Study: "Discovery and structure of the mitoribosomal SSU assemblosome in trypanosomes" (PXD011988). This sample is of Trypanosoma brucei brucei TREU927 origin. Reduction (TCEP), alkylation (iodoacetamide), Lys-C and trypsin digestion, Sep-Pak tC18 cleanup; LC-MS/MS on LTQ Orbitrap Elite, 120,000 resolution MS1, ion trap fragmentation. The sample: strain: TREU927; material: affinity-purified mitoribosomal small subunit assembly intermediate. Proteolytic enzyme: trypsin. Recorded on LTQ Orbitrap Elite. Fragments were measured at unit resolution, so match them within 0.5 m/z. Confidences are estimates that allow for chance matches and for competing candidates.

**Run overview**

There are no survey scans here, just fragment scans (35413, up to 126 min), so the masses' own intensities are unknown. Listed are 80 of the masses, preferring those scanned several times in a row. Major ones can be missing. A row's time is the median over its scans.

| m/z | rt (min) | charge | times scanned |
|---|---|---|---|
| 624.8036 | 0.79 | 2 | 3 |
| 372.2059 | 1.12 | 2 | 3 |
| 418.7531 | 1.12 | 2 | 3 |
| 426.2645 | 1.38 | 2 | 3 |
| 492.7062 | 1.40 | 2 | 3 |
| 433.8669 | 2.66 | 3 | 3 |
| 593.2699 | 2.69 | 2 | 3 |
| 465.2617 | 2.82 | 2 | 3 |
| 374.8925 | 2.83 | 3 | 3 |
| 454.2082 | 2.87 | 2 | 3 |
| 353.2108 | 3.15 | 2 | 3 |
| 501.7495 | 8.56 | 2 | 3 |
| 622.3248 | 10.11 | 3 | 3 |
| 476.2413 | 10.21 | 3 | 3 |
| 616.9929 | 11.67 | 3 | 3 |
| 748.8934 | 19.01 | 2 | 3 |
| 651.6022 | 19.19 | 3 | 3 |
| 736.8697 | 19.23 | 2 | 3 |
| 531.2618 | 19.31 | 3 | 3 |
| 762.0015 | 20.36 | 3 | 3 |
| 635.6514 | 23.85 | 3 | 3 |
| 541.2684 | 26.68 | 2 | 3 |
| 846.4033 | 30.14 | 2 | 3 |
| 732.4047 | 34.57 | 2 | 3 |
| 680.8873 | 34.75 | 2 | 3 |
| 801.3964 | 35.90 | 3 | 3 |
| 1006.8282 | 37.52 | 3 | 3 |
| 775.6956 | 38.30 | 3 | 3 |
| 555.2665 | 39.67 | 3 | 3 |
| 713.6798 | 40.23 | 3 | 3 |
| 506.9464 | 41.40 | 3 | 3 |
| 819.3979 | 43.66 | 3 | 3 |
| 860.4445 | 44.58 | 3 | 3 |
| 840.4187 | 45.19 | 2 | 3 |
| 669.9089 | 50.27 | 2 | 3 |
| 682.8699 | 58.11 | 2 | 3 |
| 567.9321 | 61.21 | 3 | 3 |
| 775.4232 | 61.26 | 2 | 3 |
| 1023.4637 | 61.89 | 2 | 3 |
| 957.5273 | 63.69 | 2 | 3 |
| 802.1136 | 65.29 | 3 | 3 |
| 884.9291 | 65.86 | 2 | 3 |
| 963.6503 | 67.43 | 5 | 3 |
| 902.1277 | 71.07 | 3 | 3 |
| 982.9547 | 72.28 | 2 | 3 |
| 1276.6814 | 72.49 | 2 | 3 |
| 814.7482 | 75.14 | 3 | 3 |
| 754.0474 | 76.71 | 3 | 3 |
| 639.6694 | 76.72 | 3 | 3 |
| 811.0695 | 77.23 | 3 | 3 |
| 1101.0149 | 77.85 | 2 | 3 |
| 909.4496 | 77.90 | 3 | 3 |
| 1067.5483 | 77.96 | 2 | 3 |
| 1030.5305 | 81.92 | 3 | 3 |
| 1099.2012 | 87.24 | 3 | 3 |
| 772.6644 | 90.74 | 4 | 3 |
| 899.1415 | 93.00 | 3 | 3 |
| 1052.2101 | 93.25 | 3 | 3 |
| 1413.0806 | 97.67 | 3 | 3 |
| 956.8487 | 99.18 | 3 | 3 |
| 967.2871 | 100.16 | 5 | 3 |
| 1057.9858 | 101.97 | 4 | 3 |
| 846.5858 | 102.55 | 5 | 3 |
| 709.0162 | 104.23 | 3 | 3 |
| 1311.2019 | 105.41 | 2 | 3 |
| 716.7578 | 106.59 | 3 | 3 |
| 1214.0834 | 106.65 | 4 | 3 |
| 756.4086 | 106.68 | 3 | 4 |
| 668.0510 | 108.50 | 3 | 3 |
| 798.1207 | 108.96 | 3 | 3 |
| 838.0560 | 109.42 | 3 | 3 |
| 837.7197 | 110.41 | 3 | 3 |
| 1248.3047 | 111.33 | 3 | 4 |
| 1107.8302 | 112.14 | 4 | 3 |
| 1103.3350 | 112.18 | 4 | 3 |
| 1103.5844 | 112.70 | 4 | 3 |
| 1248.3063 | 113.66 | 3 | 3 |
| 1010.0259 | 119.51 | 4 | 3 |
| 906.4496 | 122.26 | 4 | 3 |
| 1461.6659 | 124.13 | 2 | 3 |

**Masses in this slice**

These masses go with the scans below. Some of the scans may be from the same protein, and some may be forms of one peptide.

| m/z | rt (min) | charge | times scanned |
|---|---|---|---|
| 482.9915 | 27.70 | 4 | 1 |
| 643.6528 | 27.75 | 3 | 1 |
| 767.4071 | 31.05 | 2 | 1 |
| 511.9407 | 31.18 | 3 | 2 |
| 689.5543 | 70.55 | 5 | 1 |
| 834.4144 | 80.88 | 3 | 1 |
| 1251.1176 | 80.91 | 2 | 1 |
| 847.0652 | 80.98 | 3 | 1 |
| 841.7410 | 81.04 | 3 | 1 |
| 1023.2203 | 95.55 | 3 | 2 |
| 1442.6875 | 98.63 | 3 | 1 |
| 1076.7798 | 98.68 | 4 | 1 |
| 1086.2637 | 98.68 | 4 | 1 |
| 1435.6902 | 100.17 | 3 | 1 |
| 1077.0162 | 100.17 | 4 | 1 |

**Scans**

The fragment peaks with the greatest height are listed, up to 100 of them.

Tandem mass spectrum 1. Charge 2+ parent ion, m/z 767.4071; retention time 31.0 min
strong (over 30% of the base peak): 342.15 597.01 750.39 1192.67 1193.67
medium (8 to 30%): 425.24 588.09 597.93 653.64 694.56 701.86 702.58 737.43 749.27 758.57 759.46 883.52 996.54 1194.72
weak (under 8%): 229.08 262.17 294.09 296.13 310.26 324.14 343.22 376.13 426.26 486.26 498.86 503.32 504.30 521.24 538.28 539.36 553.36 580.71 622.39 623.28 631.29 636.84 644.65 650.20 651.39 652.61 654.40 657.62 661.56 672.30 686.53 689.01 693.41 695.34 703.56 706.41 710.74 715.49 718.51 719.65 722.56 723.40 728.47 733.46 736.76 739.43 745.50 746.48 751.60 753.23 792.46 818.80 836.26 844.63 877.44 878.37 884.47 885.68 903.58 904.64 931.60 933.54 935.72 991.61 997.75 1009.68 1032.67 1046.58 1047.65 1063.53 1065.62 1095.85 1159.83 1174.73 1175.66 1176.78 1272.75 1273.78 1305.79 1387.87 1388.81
Putative peptide: MPIPVLDHQQIDK - confident, 99%
Protein: Phytanoyl-CoA dioxygenase (Tb09.160.5320, Q38EL9)
Annotated peaks:
229.08: b2
262.17: y2
324.14: b3-H2O
342.15: b3
486.26: y4-NH3
503.32: y4
538.28: b5
539.36: b5 13C
588.09: y10-H2O 2+
597.01: y10 2+
631.29: y5
653.64: y11 2+
694.56: b12 2+
701.86: y12 2+
750.39: y6-H2O
758.57: precursor-H2O 2+
883.52: y7
884.47: y7 13C
903.58: b8
996.54: y8
1174.73: y10-H2O
1192.67: y10
1193.67: y10 13C
1272.75: b11
1273.78: b11 13C
1305.79: y11
1387.87: b12
1388.81: b12 13C

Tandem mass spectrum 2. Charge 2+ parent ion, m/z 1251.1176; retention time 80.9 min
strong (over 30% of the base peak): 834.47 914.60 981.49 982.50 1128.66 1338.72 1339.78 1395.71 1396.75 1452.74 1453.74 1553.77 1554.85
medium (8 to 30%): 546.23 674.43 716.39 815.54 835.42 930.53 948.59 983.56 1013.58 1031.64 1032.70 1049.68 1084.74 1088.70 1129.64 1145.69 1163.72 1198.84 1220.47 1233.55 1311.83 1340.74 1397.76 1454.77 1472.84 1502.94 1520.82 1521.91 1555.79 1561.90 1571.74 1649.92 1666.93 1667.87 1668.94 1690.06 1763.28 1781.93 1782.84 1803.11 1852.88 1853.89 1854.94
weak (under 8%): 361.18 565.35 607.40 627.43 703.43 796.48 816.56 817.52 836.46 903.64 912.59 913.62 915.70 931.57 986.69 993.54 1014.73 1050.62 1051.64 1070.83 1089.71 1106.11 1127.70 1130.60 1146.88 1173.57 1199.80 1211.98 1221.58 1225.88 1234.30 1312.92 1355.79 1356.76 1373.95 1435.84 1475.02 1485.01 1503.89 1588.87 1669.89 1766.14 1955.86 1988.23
Putative peptide: LYATSLADLTGGPLFFC[Carbamidomethyl]QGQWR - confident, 99%
Protein: Phytanoyl-CoA dioxygenase (Tb09.160.5320, Q38EL9)
Annotated peaks:
361.18: y2
546.23: y4
674.43: y5
703.43: b7-NH3
834.47: y6
930.53: b9-H2O
948.59: b9
981.49: y7
982.50: y7 13C
1031.64: b10-H2O
1032.70: b10-H2O 13C
1049.68: b10
1050.62: b10 13C
1088.70: b11-H2O
1089.71: b11-H2O 13C
1128.66: y8
1129.64: y8 13C
1145.69: b12-H2O
1146.88: b12-H2O 13C
1163.72: b12
1338.72: y10
1339.78: y10 13C
1355.79: b14-H2O
1395.71: y11
1396.75: y11 13C
1435.84: y12-NH3
1452.74: y12
1453.74: y12 13C
1520.82: b15
1521.91: b15 13C
1553.77: y13
1554.85: y13 13C
1649.92: b16-H2O
1666.93: y14
1781.93: y15
1782.84: y15 13C
1852.88: y16
1853.89: y16 13C
1955.86: b18

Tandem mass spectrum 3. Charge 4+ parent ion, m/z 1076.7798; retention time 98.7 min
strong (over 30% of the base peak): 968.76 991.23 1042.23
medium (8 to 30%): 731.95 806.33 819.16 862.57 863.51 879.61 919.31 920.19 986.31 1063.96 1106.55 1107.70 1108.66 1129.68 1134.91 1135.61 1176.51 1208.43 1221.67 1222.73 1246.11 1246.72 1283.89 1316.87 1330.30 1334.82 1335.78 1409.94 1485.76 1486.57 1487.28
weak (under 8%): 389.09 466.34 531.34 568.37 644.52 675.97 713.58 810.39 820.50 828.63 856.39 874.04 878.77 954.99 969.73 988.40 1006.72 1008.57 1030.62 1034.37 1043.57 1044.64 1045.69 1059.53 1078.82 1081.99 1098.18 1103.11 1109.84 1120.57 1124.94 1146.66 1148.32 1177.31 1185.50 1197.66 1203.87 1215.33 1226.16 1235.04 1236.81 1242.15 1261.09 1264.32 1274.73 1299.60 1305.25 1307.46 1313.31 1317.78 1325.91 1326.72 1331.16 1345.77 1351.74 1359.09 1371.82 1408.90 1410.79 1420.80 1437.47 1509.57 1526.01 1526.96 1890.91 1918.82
Putative peptide: DVNGALGC[Carbamidomethyl]LYGTLPDVDEFGQFVISPDVVNSFHQFGYVK - fairly confident, 90%
Protein: Phytanoyl-CoA dioxygenase (Tb09.160.5320, Q38EL9)
Annotated peaks:
466.34: y4
819.16: y14 2+
862.57: y15 2+
878.77: y7
919.31: y16 2+
968.76: y17 2+
991.23: y26 3+
1042.23: y18 2+
1045.69: b10-H2O
1106.55: y19 2+
1120.57: b11
1134.91: y20 2+
1176.51: b22-H2O 2+
1208.43: y21 2+
1221.67: b12
1316.87: b13-H2O
1330.30: y23 2+
1334.82: b13 or b25 2+
1437.47: y25 2+
1485.76: y26 2+

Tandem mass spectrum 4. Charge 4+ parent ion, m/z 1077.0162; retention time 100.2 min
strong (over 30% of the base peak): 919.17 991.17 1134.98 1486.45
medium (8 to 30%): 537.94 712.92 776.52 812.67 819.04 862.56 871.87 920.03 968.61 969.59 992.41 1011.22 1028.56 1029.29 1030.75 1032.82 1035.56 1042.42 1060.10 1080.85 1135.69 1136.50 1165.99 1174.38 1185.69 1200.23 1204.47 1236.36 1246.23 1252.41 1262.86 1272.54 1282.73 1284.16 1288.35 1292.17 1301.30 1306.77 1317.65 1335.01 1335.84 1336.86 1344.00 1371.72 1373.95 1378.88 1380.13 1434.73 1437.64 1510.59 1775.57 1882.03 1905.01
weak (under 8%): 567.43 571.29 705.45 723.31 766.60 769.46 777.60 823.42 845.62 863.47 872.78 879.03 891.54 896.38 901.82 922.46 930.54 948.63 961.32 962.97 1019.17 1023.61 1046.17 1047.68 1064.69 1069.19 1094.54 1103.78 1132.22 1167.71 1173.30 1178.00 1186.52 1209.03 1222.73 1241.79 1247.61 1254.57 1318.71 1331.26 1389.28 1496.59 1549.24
Against scan 3, the neutral mass is about 0.95 Da heavier. Recurring here: scan 3's y14 2+, y15 2+, y16 2+, y17 2+, y20 2+, y25 2+ and y26 3+.
Putative peptide: DVN[Deamidated]GALGC[Carbamidomethyl]LYGTLPDVDEFGQFVISPDVVNSFHQFGYVK - leaning, 70%
Protein: Phytanoyl-CoA dioxygenase (Tb09.160.5320, Q38EL9), if the peptide is right
Annotated peaks:
571.29: b6
712.92: y12 2+
723.31: y6-H2O
819.04: y14 2+
862.56: y15 2+
919.17: y16 2+
968.61: y17 2+
991.17: y26 3+
1094.54: y9-H2O
1134.98: y20 2+
1135.69: y30 3+
1185.69: b22 2+
1204.47: b12-H2O
1222.73: b12
1272.54: y22 2+
1282.73: b24-H2O 2+
1317.65: b13-H2O
1318.71: b13-H2O 13C
1335.01: b25 2+
1437.64: y25 2+

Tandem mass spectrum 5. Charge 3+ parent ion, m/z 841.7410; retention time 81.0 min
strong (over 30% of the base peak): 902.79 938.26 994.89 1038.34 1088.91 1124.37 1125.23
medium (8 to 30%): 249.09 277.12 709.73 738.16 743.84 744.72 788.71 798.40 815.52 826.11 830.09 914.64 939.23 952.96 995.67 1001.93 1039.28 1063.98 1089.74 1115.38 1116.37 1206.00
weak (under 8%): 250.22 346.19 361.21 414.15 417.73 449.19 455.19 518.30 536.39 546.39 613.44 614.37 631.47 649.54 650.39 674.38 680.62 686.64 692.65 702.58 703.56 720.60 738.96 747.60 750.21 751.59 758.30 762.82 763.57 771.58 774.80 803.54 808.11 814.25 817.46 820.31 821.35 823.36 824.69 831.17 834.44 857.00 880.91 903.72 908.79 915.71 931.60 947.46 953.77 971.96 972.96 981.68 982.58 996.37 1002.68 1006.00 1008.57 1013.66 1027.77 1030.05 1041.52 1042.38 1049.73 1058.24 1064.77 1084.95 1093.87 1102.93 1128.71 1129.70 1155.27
Putative peptide: no peptide assigned

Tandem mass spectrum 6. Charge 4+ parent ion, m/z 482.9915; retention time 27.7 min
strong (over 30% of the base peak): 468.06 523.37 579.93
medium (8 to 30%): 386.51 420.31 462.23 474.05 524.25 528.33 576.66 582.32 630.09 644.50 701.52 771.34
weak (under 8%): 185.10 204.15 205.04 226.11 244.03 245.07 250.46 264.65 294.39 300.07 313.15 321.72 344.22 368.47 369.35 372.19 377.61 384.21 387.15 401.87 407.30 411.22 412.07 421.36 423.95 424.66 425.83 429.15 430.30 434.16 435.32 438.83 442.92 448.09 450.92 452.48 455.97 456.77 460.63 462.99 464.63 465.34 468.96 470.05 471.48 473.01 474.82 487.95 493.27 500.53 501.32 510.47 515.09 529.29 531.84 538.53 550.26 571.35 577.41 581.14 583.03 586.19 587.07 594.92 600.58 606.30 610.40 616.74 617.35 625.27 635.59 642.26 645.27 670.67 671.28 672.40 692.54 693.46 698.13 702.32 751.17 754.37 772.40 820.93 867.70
Putative peptide: LADEVNELANNVEHHPK - confident, 99%
Protein: Phytanoyl-CoA dioxygenase (Tb09.160.5320, Q38EL9)
Annotated peaks:
185.10: b2
429.15: b4
430.30: b4 13C
462.23: y12-H2O 3+ or y12-NH3 3+
468.06: y12 3+
523.37: y9 2+
528.33: b5
529.29: b5 13C
579.93: y10 2+
582.32: y15 3+
642.26: b6
644.50: y11 2+
701.52: y12 2+
771.34: b7
772.40: b7 13C

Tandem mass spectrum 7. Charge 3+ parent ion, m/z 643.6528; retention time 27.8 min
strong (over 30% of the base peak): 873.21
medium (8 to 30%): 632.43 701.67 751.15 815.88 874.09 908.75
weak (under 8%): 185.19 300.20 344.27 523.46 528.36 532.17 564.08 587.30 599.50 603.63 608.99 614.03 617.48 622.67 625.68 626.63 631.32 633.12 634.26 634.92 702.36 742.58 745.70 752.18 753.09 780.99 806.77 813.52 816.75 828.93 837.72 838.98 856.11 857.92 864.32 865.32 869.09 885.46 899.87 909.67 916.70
Putative peptide: LADEVNELANNVEHHPK - fairly confident, 90%
Protein: Phytanoyl-CoA dioxygenase (Tb09.160.5320, Q38EL9)
Annotated peaks:
701.67: y12 2+
751.15: y13 2+
815.88: y14 2+
873.21: y15 2+
908.75: y16 2+

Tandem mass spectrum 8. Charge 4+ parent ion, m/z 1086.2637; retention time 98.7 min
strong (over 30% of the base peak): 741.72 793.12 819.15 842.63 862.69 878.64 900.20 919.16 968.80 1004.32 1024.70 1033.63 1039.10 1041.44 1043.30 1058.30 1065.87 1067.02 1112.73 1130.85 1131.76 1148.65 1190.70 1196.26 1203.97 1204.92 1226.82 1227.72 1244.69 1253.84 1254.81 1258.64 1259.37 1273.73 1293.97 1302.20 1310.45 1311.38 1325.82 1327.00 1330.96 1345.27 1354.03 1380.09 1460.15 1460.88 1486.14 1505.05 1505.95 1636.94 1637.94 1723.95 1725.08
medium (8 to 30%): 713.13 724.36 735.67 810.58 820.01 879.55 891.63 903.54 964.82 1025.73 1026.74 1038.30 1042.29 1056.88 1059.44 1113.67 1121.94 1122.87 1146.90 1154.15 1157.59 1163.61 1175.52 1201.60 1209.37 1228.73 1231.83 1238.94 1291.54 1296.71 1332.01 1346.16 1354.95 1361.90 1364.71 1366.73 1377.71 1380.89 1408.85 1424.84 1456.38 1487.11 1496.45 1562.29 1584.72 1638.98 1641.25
Against scan 3, the neutral mass is about 37.94 Da heavier. The peaks in common include scan 3's y7. Shifted by that mass, divided by the ion's charge: scan 3's y25 2+ to 1456.38, y26 2+ to 1505.05.
Putative peptide: DVNGALGC[Carbamidomethyl]LYGTLPDVDEFGQFVISPDVVNSFHQFGYVK + a potassium ion in place of a proton (+37.956 Da) (site open) - fairly confident, 90%
Protein: Phytanoyl-CoA dioxygenase (Tb09.160.5320, Q38EL9)
Annotated peaks:
713.13: y12 2+
741.72: y6
878.64: y7
879.55: y7 13C
1038.30: b19 2+
1041.44: y27 3+
1112.73: y9
1113.67: y9 13C
1130.85: b21 2+
1148.65: y30 3+
1226.82: y10
1227.72: y10 13C
1253.84: b23 2+
1258.64: y33 3+
1310.45: b24 2+
1325.82: y11
1354.03: b25 2+
1380.09: y24 2+
1424.84: y12
1456.38: y25 2+
1505.05: y26 2+
1584.72: b15
1636.94: y14
1637.94: y14 13C
1723.95: y15
1725.08: y15 13C

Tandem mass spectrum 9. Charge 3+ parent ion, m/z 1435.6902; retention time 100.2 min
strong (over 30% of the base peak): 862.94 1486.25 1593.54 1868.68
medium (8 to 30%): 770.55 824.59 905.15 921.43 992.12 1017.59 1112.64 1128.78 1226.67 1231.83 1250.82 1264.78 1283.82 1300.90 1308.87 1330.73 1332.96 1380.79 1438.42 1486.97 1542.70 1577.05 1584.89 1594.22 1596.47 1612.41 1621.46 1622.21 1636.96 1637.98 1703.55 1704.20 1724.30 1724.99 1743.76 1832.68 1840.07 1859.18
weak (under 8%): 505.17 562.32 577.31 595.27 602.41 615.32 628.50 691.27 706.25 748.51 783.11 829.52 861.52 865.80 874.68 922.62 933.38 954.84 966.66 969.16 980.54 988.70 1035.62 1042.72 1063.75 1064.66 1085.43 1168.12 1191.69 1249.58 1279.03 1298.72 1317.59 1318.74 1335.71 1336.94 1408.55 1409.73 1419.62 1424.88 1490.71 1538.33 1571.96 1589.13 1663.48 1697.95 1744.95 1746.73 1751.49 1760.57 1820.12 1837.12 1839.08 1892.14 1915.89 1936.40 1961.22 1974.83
Putative peptide: DVNGALGC[Carbamidomethyl]LYGTLPDVDEFGQFVISPDVVN[Deamidated]SFHQFGYVK - tentative, 50%; else DVNGALGC[Carbamidomethyl]LYGTLPDVDEFGQ[Deamidated]FVISPDVVNSFHQFGYVK - doubtful, 10%
Too few site-determining ions to place the modification firmly.
Protein: Phytanoyl-CoA dioxygenase (Tb09.160.5320, Q38EL9), if the peptide is right
Annotated peaks, assuming the first:
861.52: y7-NH3
862.94: y15 2+
969.16: y17 2+
1042.72: y18 2+
1063.75: b10
1112.64: y9
1283.82: y34 3+
1308.87: y11-H2O
1330.73: y23 2+
1486.25: y26 2+
1542.70: y27 2+
1593.54: y28 2+
1703.55: y30 2+
1724.99: y15
1820.12: y16-H2O
1840.07: y32 2+
1868.68: y33 2+

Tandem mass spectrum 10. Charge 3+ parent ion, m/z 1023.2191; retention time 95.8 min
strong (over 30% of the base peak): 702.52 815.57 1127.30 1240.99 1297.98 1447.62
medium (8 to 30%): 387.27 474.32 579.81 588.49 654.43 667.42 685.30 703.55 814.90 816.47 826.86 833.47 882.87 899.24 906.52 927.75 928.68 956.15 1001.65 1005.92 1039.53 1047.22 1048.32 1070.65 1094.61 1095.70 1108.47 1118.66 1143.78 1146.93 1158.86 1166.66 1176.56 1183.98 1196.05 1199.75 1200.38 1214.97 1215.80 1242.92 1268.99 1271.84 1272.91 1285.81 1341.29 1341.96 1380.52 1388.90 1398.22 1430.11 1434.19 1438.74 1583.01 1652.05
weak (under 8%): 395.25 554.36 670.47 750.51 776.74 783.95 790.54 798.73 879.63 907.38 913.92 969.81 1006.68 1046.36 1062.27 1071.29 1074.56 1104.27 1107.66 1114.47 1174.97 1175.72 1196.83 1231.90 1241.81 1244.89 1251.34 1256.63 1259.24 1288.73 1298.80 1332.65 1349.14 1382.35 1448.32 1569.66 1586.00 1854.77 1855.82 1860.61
Putative peptide: AAWGMHDLIYLPTITVAASQILNNSLVR - confident, 99%
Protein: Phytanoyl-CoA dioxygenase (Tb09.160.5320, Q38EL9)
Annotated peaks:
387.27: y3
474.32: y4
579.81: b10 2+
588.49: y5
654.43: b6
685.30: b12 2+ or y6-NH3
702.52: y6
703.55: y6 13C
815.57: y7
816.47: y7 13C
899.24: y17 2+
927.75: b17 2+
928.68: y8
1070.65: b20 2+
1127.30: b21 2+
1143.78: y10
1183.98: b22 2+
1214.97: y11
1231.90: b23-H2O 2+
1240.99: b23 2+
1271.84: b11
1272.91: b11 13C
1285.81: y12
1297.98: b24 2+
1341.29: b25 2+
1388.90: b26-H2O 2+
1398.22: b26 2+
1447.62: b27 2+
1583.01: b14

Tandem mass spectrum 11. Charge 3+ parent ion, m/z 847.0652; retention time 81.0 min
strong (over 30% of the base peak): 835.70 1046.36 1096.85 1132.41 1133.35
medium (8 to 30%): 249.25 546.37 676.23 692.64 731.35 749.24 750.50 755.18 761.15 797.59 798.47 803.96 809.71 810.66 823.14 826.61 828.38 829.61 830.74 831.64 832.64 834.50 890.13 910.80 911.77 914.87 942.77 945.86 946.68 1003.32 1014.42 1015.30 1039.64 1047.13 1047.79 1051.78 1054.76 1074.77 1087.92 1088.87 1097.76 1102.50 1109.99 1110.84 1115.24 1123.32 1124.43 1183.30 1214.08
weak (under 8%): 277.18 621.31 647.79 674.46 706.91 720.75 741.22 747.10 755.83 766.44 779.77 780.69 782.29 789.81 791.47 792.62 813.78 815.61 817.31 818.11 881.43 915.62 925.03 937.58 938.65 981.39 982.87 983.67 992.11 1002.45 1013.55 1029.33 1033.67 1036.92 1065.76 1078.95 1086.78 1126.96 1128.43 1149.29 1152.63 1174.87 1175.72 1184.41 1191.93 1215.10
Compared with scan 2, this peptide measures about 37.95 Da heavier. Shared peaks include that scan's y4, y5, y6, y7 and y8.
Putative peptide: LYATSLADLTGGPLFFC[Carbamidomethyl]QGQWR with a potassium ion in place of a proton (+37.956 Da) (unlocalised) - fairly confident, 90%
Protein: Phytanoyl-CoA dioxygenase (Tb09.160.5320, Q38EL9)
Annotated peaks:
249.25: a2
277.18: b2
546.37: y4
674.46: y5
817.31: y6-NH3
834.50: y6
910.80: y15 2+
945.86: y16 2+
981.39: y7
1002.45: y17 2+
1046.36: y18 2+
1096.85: y19 2+
1128.43: y8
1132.41: y20 2+
1183.30: b21 2+

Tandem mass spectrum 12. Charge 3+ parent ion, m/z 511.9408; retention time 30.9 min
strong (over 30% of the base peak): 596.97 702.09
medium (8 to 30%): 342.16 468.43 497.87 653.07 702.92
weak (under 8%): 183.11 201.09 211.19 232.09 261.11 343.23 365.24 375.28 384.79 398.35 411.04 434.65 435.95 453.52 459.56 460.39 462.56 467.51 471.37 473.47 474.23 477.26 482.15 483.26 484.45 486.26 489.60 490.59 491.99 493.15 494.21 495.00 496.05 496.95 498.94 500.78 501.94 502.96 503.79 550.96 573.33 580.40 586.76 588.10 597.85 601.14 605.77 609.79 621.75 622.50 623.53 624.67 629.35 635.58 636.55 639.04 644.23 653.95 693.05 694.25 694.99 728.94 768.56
Same neutral mass as scan 1, at another charge and at about the same time. Shared peaks include scan 1's b3, y10 2+ and y12 2+.
Putative peptide: MPIPVLDHQQIDK - confident, 99%
Protein: Phytanoyl-CoA dioxygenase (Tb09.160.5320, Q38EL9)
Annotated peaks:
342.16: b3
384.79: y6 2+
468.43: y12 3+
596.97: y10 2+
653.07: y11 2+
702.09: y12 2+

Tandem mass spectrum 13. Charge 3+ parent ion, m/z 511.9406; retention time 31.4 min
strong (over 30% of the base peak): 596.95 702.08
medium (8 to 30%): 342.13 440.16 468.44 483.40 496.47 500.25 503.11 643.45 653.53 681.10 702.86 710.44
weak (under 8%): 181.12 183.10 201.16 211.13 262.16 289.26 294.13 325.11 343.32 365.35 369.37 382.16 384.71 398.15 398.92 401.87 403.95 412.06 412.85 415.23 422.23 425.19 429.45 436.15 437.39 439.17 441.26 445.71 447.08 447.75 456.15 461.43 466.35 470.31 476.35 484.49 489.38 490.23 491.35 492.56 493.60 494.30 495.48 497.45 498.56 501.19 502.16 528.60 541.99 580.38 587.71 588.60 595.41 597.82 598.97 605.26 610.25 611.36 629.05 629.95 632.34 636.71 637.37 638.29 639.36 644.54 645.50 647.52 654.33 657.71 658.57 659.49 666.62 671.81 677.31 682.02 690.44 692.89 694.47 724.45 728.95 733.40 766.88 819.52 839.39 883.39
The same neutral mass as scan 1, at another charge and at about the same time. Shared peaks include that scan's b3, y4, y10 2+, y11 2+ and y12 2+.
Putative peptide: MPIPVLDHQQIDK - confident, 99%
Protein: Phytanoyl-CoA dioxygenase (Tb09.160.5320, Q38EL9)
Annotated peaks:
342.13: b3
439.17: b4
468.44: y12 3+
503.11: y4
596.95: y10 2+
653.53: y11 2+
702.08: y12 2+

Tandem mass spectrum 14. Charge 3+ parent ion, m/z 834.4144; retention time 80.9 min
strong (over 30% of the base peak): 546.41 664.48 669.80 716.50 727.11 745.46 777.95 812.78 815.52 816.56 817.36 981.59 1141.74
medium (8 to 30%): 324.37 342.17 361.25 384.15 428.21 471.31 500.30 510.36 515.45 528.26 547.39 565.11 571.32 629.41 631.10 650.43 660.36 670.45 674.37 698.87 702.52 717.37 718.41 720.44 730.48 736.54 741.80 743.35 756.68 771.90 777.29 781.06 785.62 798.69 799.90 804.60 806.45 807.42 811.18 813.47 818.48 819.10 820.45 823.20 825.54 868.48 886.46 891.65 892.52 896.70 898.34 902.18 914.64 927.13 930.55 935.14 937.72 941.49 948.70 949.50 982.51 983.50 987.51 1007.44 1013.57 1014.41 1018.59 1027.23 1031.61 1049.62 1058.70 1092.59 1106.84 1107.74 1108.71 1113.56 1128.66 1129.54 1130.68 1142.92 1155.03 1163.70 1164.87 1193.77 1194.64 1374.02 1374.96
Same neutral mass as scan 2, at another charge and at about the same time. Shared peaks include scan 2's b9, b10, b12, y2, y4, y5, y7 and y8.
Putative peptide: LYATSLADLTGGPLFFC[Carbamidomethyl]QGQWR - confident, 99%
Protein: Phytanoyl-CoA dioxygenase (Tb09.160.5320, Q38EL9)
Annotated peaks:
361.25: y2
546.41: y4
547.39: y4 13C
631.10: b13 2+
669.80: y10 2+
674.37: y5
702.52: b7-H2O
720.44: b7
727.11: y12 2+
816.56: y6-H2O
891.65: y15 2+
914.64: b17 2+
927.13: y16 2+
948.70: b9
949.50: b9 13C
981.59: y7
982.51: y7 13C
1007.44: b19 2+
1027.23: y18 2+
1031.61: b10-H2O
1049.62: b10
1128.66: y8
1163.70: b12
1194.64: y21 2+

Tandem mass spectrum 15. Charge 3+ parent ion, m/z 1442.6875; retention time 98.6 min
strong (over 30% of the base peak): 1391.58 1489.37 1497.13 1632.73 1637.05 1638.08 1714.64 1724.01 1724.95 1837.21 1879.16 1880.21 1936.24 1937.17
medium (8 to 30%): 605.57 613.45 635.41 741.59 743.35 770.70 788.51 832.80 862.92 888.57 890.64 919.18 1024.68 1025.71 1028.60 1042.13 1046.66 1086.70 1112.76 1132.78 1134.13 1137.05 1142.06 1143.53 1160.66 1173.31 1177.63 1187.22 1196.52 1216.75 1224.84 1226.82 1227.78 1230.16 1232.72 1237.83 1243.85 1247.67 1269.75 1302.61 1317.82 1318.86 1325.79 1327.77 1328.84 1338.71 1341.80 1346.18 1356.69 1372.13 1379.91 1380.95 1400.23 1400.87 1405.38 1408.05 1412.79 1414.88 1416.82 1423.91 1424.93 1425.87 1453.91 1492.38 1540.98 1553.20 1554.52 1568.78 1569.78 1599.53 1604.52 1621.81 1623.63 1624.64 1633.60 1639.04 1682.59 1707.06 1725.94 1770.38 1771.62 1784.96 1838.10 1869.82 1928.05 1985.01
Putative peptide: no peptide assigned

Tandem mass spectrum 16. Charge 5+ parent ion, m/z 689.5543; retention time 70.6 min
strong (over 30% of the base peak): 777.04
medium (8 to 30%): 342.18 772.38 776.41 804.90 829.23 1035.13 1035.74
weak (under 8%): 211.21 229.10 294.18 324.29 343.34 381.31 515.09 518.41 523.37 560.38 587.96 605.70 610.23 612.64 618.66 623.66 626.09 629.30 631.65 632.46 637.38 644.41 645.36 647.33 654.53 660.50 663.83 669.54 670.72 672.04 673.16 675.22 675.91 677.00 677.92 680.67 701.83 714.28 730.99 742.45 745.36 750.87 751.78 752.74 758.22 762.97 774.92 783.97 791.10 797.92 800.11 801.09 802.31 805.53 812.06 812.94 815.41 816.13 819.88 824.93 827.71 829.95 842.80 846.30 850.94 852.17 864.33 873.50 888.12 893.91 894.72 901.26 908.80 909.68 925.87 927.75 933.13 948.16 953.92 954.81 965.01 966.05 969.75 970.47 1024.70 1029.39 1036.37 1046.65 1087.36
Putative peptide: MPIPVLDHQQIDKLADEVNELANNVEHHPK - fairly confident, 95%
Protein: Phytanoyl-CoA dioxygenase (Tb09.160.5320, Q38EL9)
Annotated peaks:
342.18: b3
629.30: y5-H2O
647.33: y5
965.01: y17 2+
1035.13: y27 3+

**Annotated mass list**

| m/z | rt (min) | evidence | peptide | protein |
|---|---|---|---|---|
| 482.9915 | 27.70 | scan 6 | LADEVNELANNVEHHPK | Phytanoyl-CoA dioxygenase (Q38EL9) |
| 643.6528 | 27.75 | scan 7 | LADEVNELANNVEHHPK | Phytanoyl-CoA dioxygenase (Q38EL9) |
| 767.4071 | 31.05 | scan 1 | MPIPVLDHQQIDK | Phytanoyl-CoA dioxygenase (Q38EL9) |
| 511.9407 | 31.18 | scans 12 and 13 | MPIPVLDHQQIDK | Phytanoyl-CoA dioxygenase (Q38EL9) |
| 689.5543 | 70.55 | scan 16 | MPIPVLDHQQIDKLADEVNELANNVEHHPK | Phytanoyl-CoA dioxygenase (Q38EL9) |
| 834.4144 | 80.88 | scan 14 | LYATSLADLTGGPLFFC[Carbamidomethyl]QGQWR | Phytanoyl-CoA dioxygenase (Q38EL9) |
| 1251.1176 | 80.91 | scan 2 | LYATSLADLTGGPLFFC[Carbamidomethyl]QGQWR | Phytanoyl-CoA dioxygenase (Q38EL9) |
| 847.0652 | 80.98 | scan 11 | LYATSLADLTGGPLFFC[Carbamidomethyl]QGQWR and a potassium ion in place of a proton (+37.956 Da), position not fixed by the fragments | Phytanoyl-CoA dioxygenase (Q38EL9) |
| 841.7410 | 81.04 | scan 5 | no label | - |
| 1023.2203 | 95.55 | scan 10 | AAWGMHDLIYLPTITVAASQILNNSLVR | Phytanoyl-CoA dioxygenase (Q38EL9) |
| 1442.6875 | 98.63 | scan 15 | no label | - |
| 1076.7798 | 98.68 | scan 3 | DVNGALGC[Carbamidomethyl]LYGTLPDVDEFGQFVISPDVVNSFHQFGYVK | Phytanoyl-CoA dioxygenase (Q38EL9) |
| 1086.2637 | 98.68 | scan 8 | DVNGALGC[Carbamidomethyl]LYGTLPDVDEFGQFVISPDVVNSFHQFGYVK plus a potassium ion in place of a proton (+37.956 Da), site not determined | Phytanoyl-CoA dioxygenase (Q38EL9) |
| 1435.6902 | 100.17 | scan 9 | DVNGALGC[Carbamidomethyl]LYGTLPDVDEFGQFVISPDVVN[Deamidated]SFHQFGYVK (only a guess) | Phytanoyl-CoA dioxygenase (Q38EL9), if the peptide is right |
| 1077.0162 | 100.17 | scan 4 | DVN[Deamidated]GALGC[Carbamidomethyl]LYGTLPDVDEFGQFVISPDVVNSFHQFGYVK (uncertain) | Phytanoyl-CoA dioxygenase (Q38EL9), if the peptide is right |

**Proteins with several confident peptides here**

- Scans 1, 2, 3, 6, 7, 8, 10, 11, 12, 13, 14 and 16: 6 peptides of Phytanoyl-CoA dioxygenase (Tb09.160.5320, Q38EL9). These scans cover residues 52-120 and 124-173 of its 366 residues. Scans 4 and 9 may belong here too.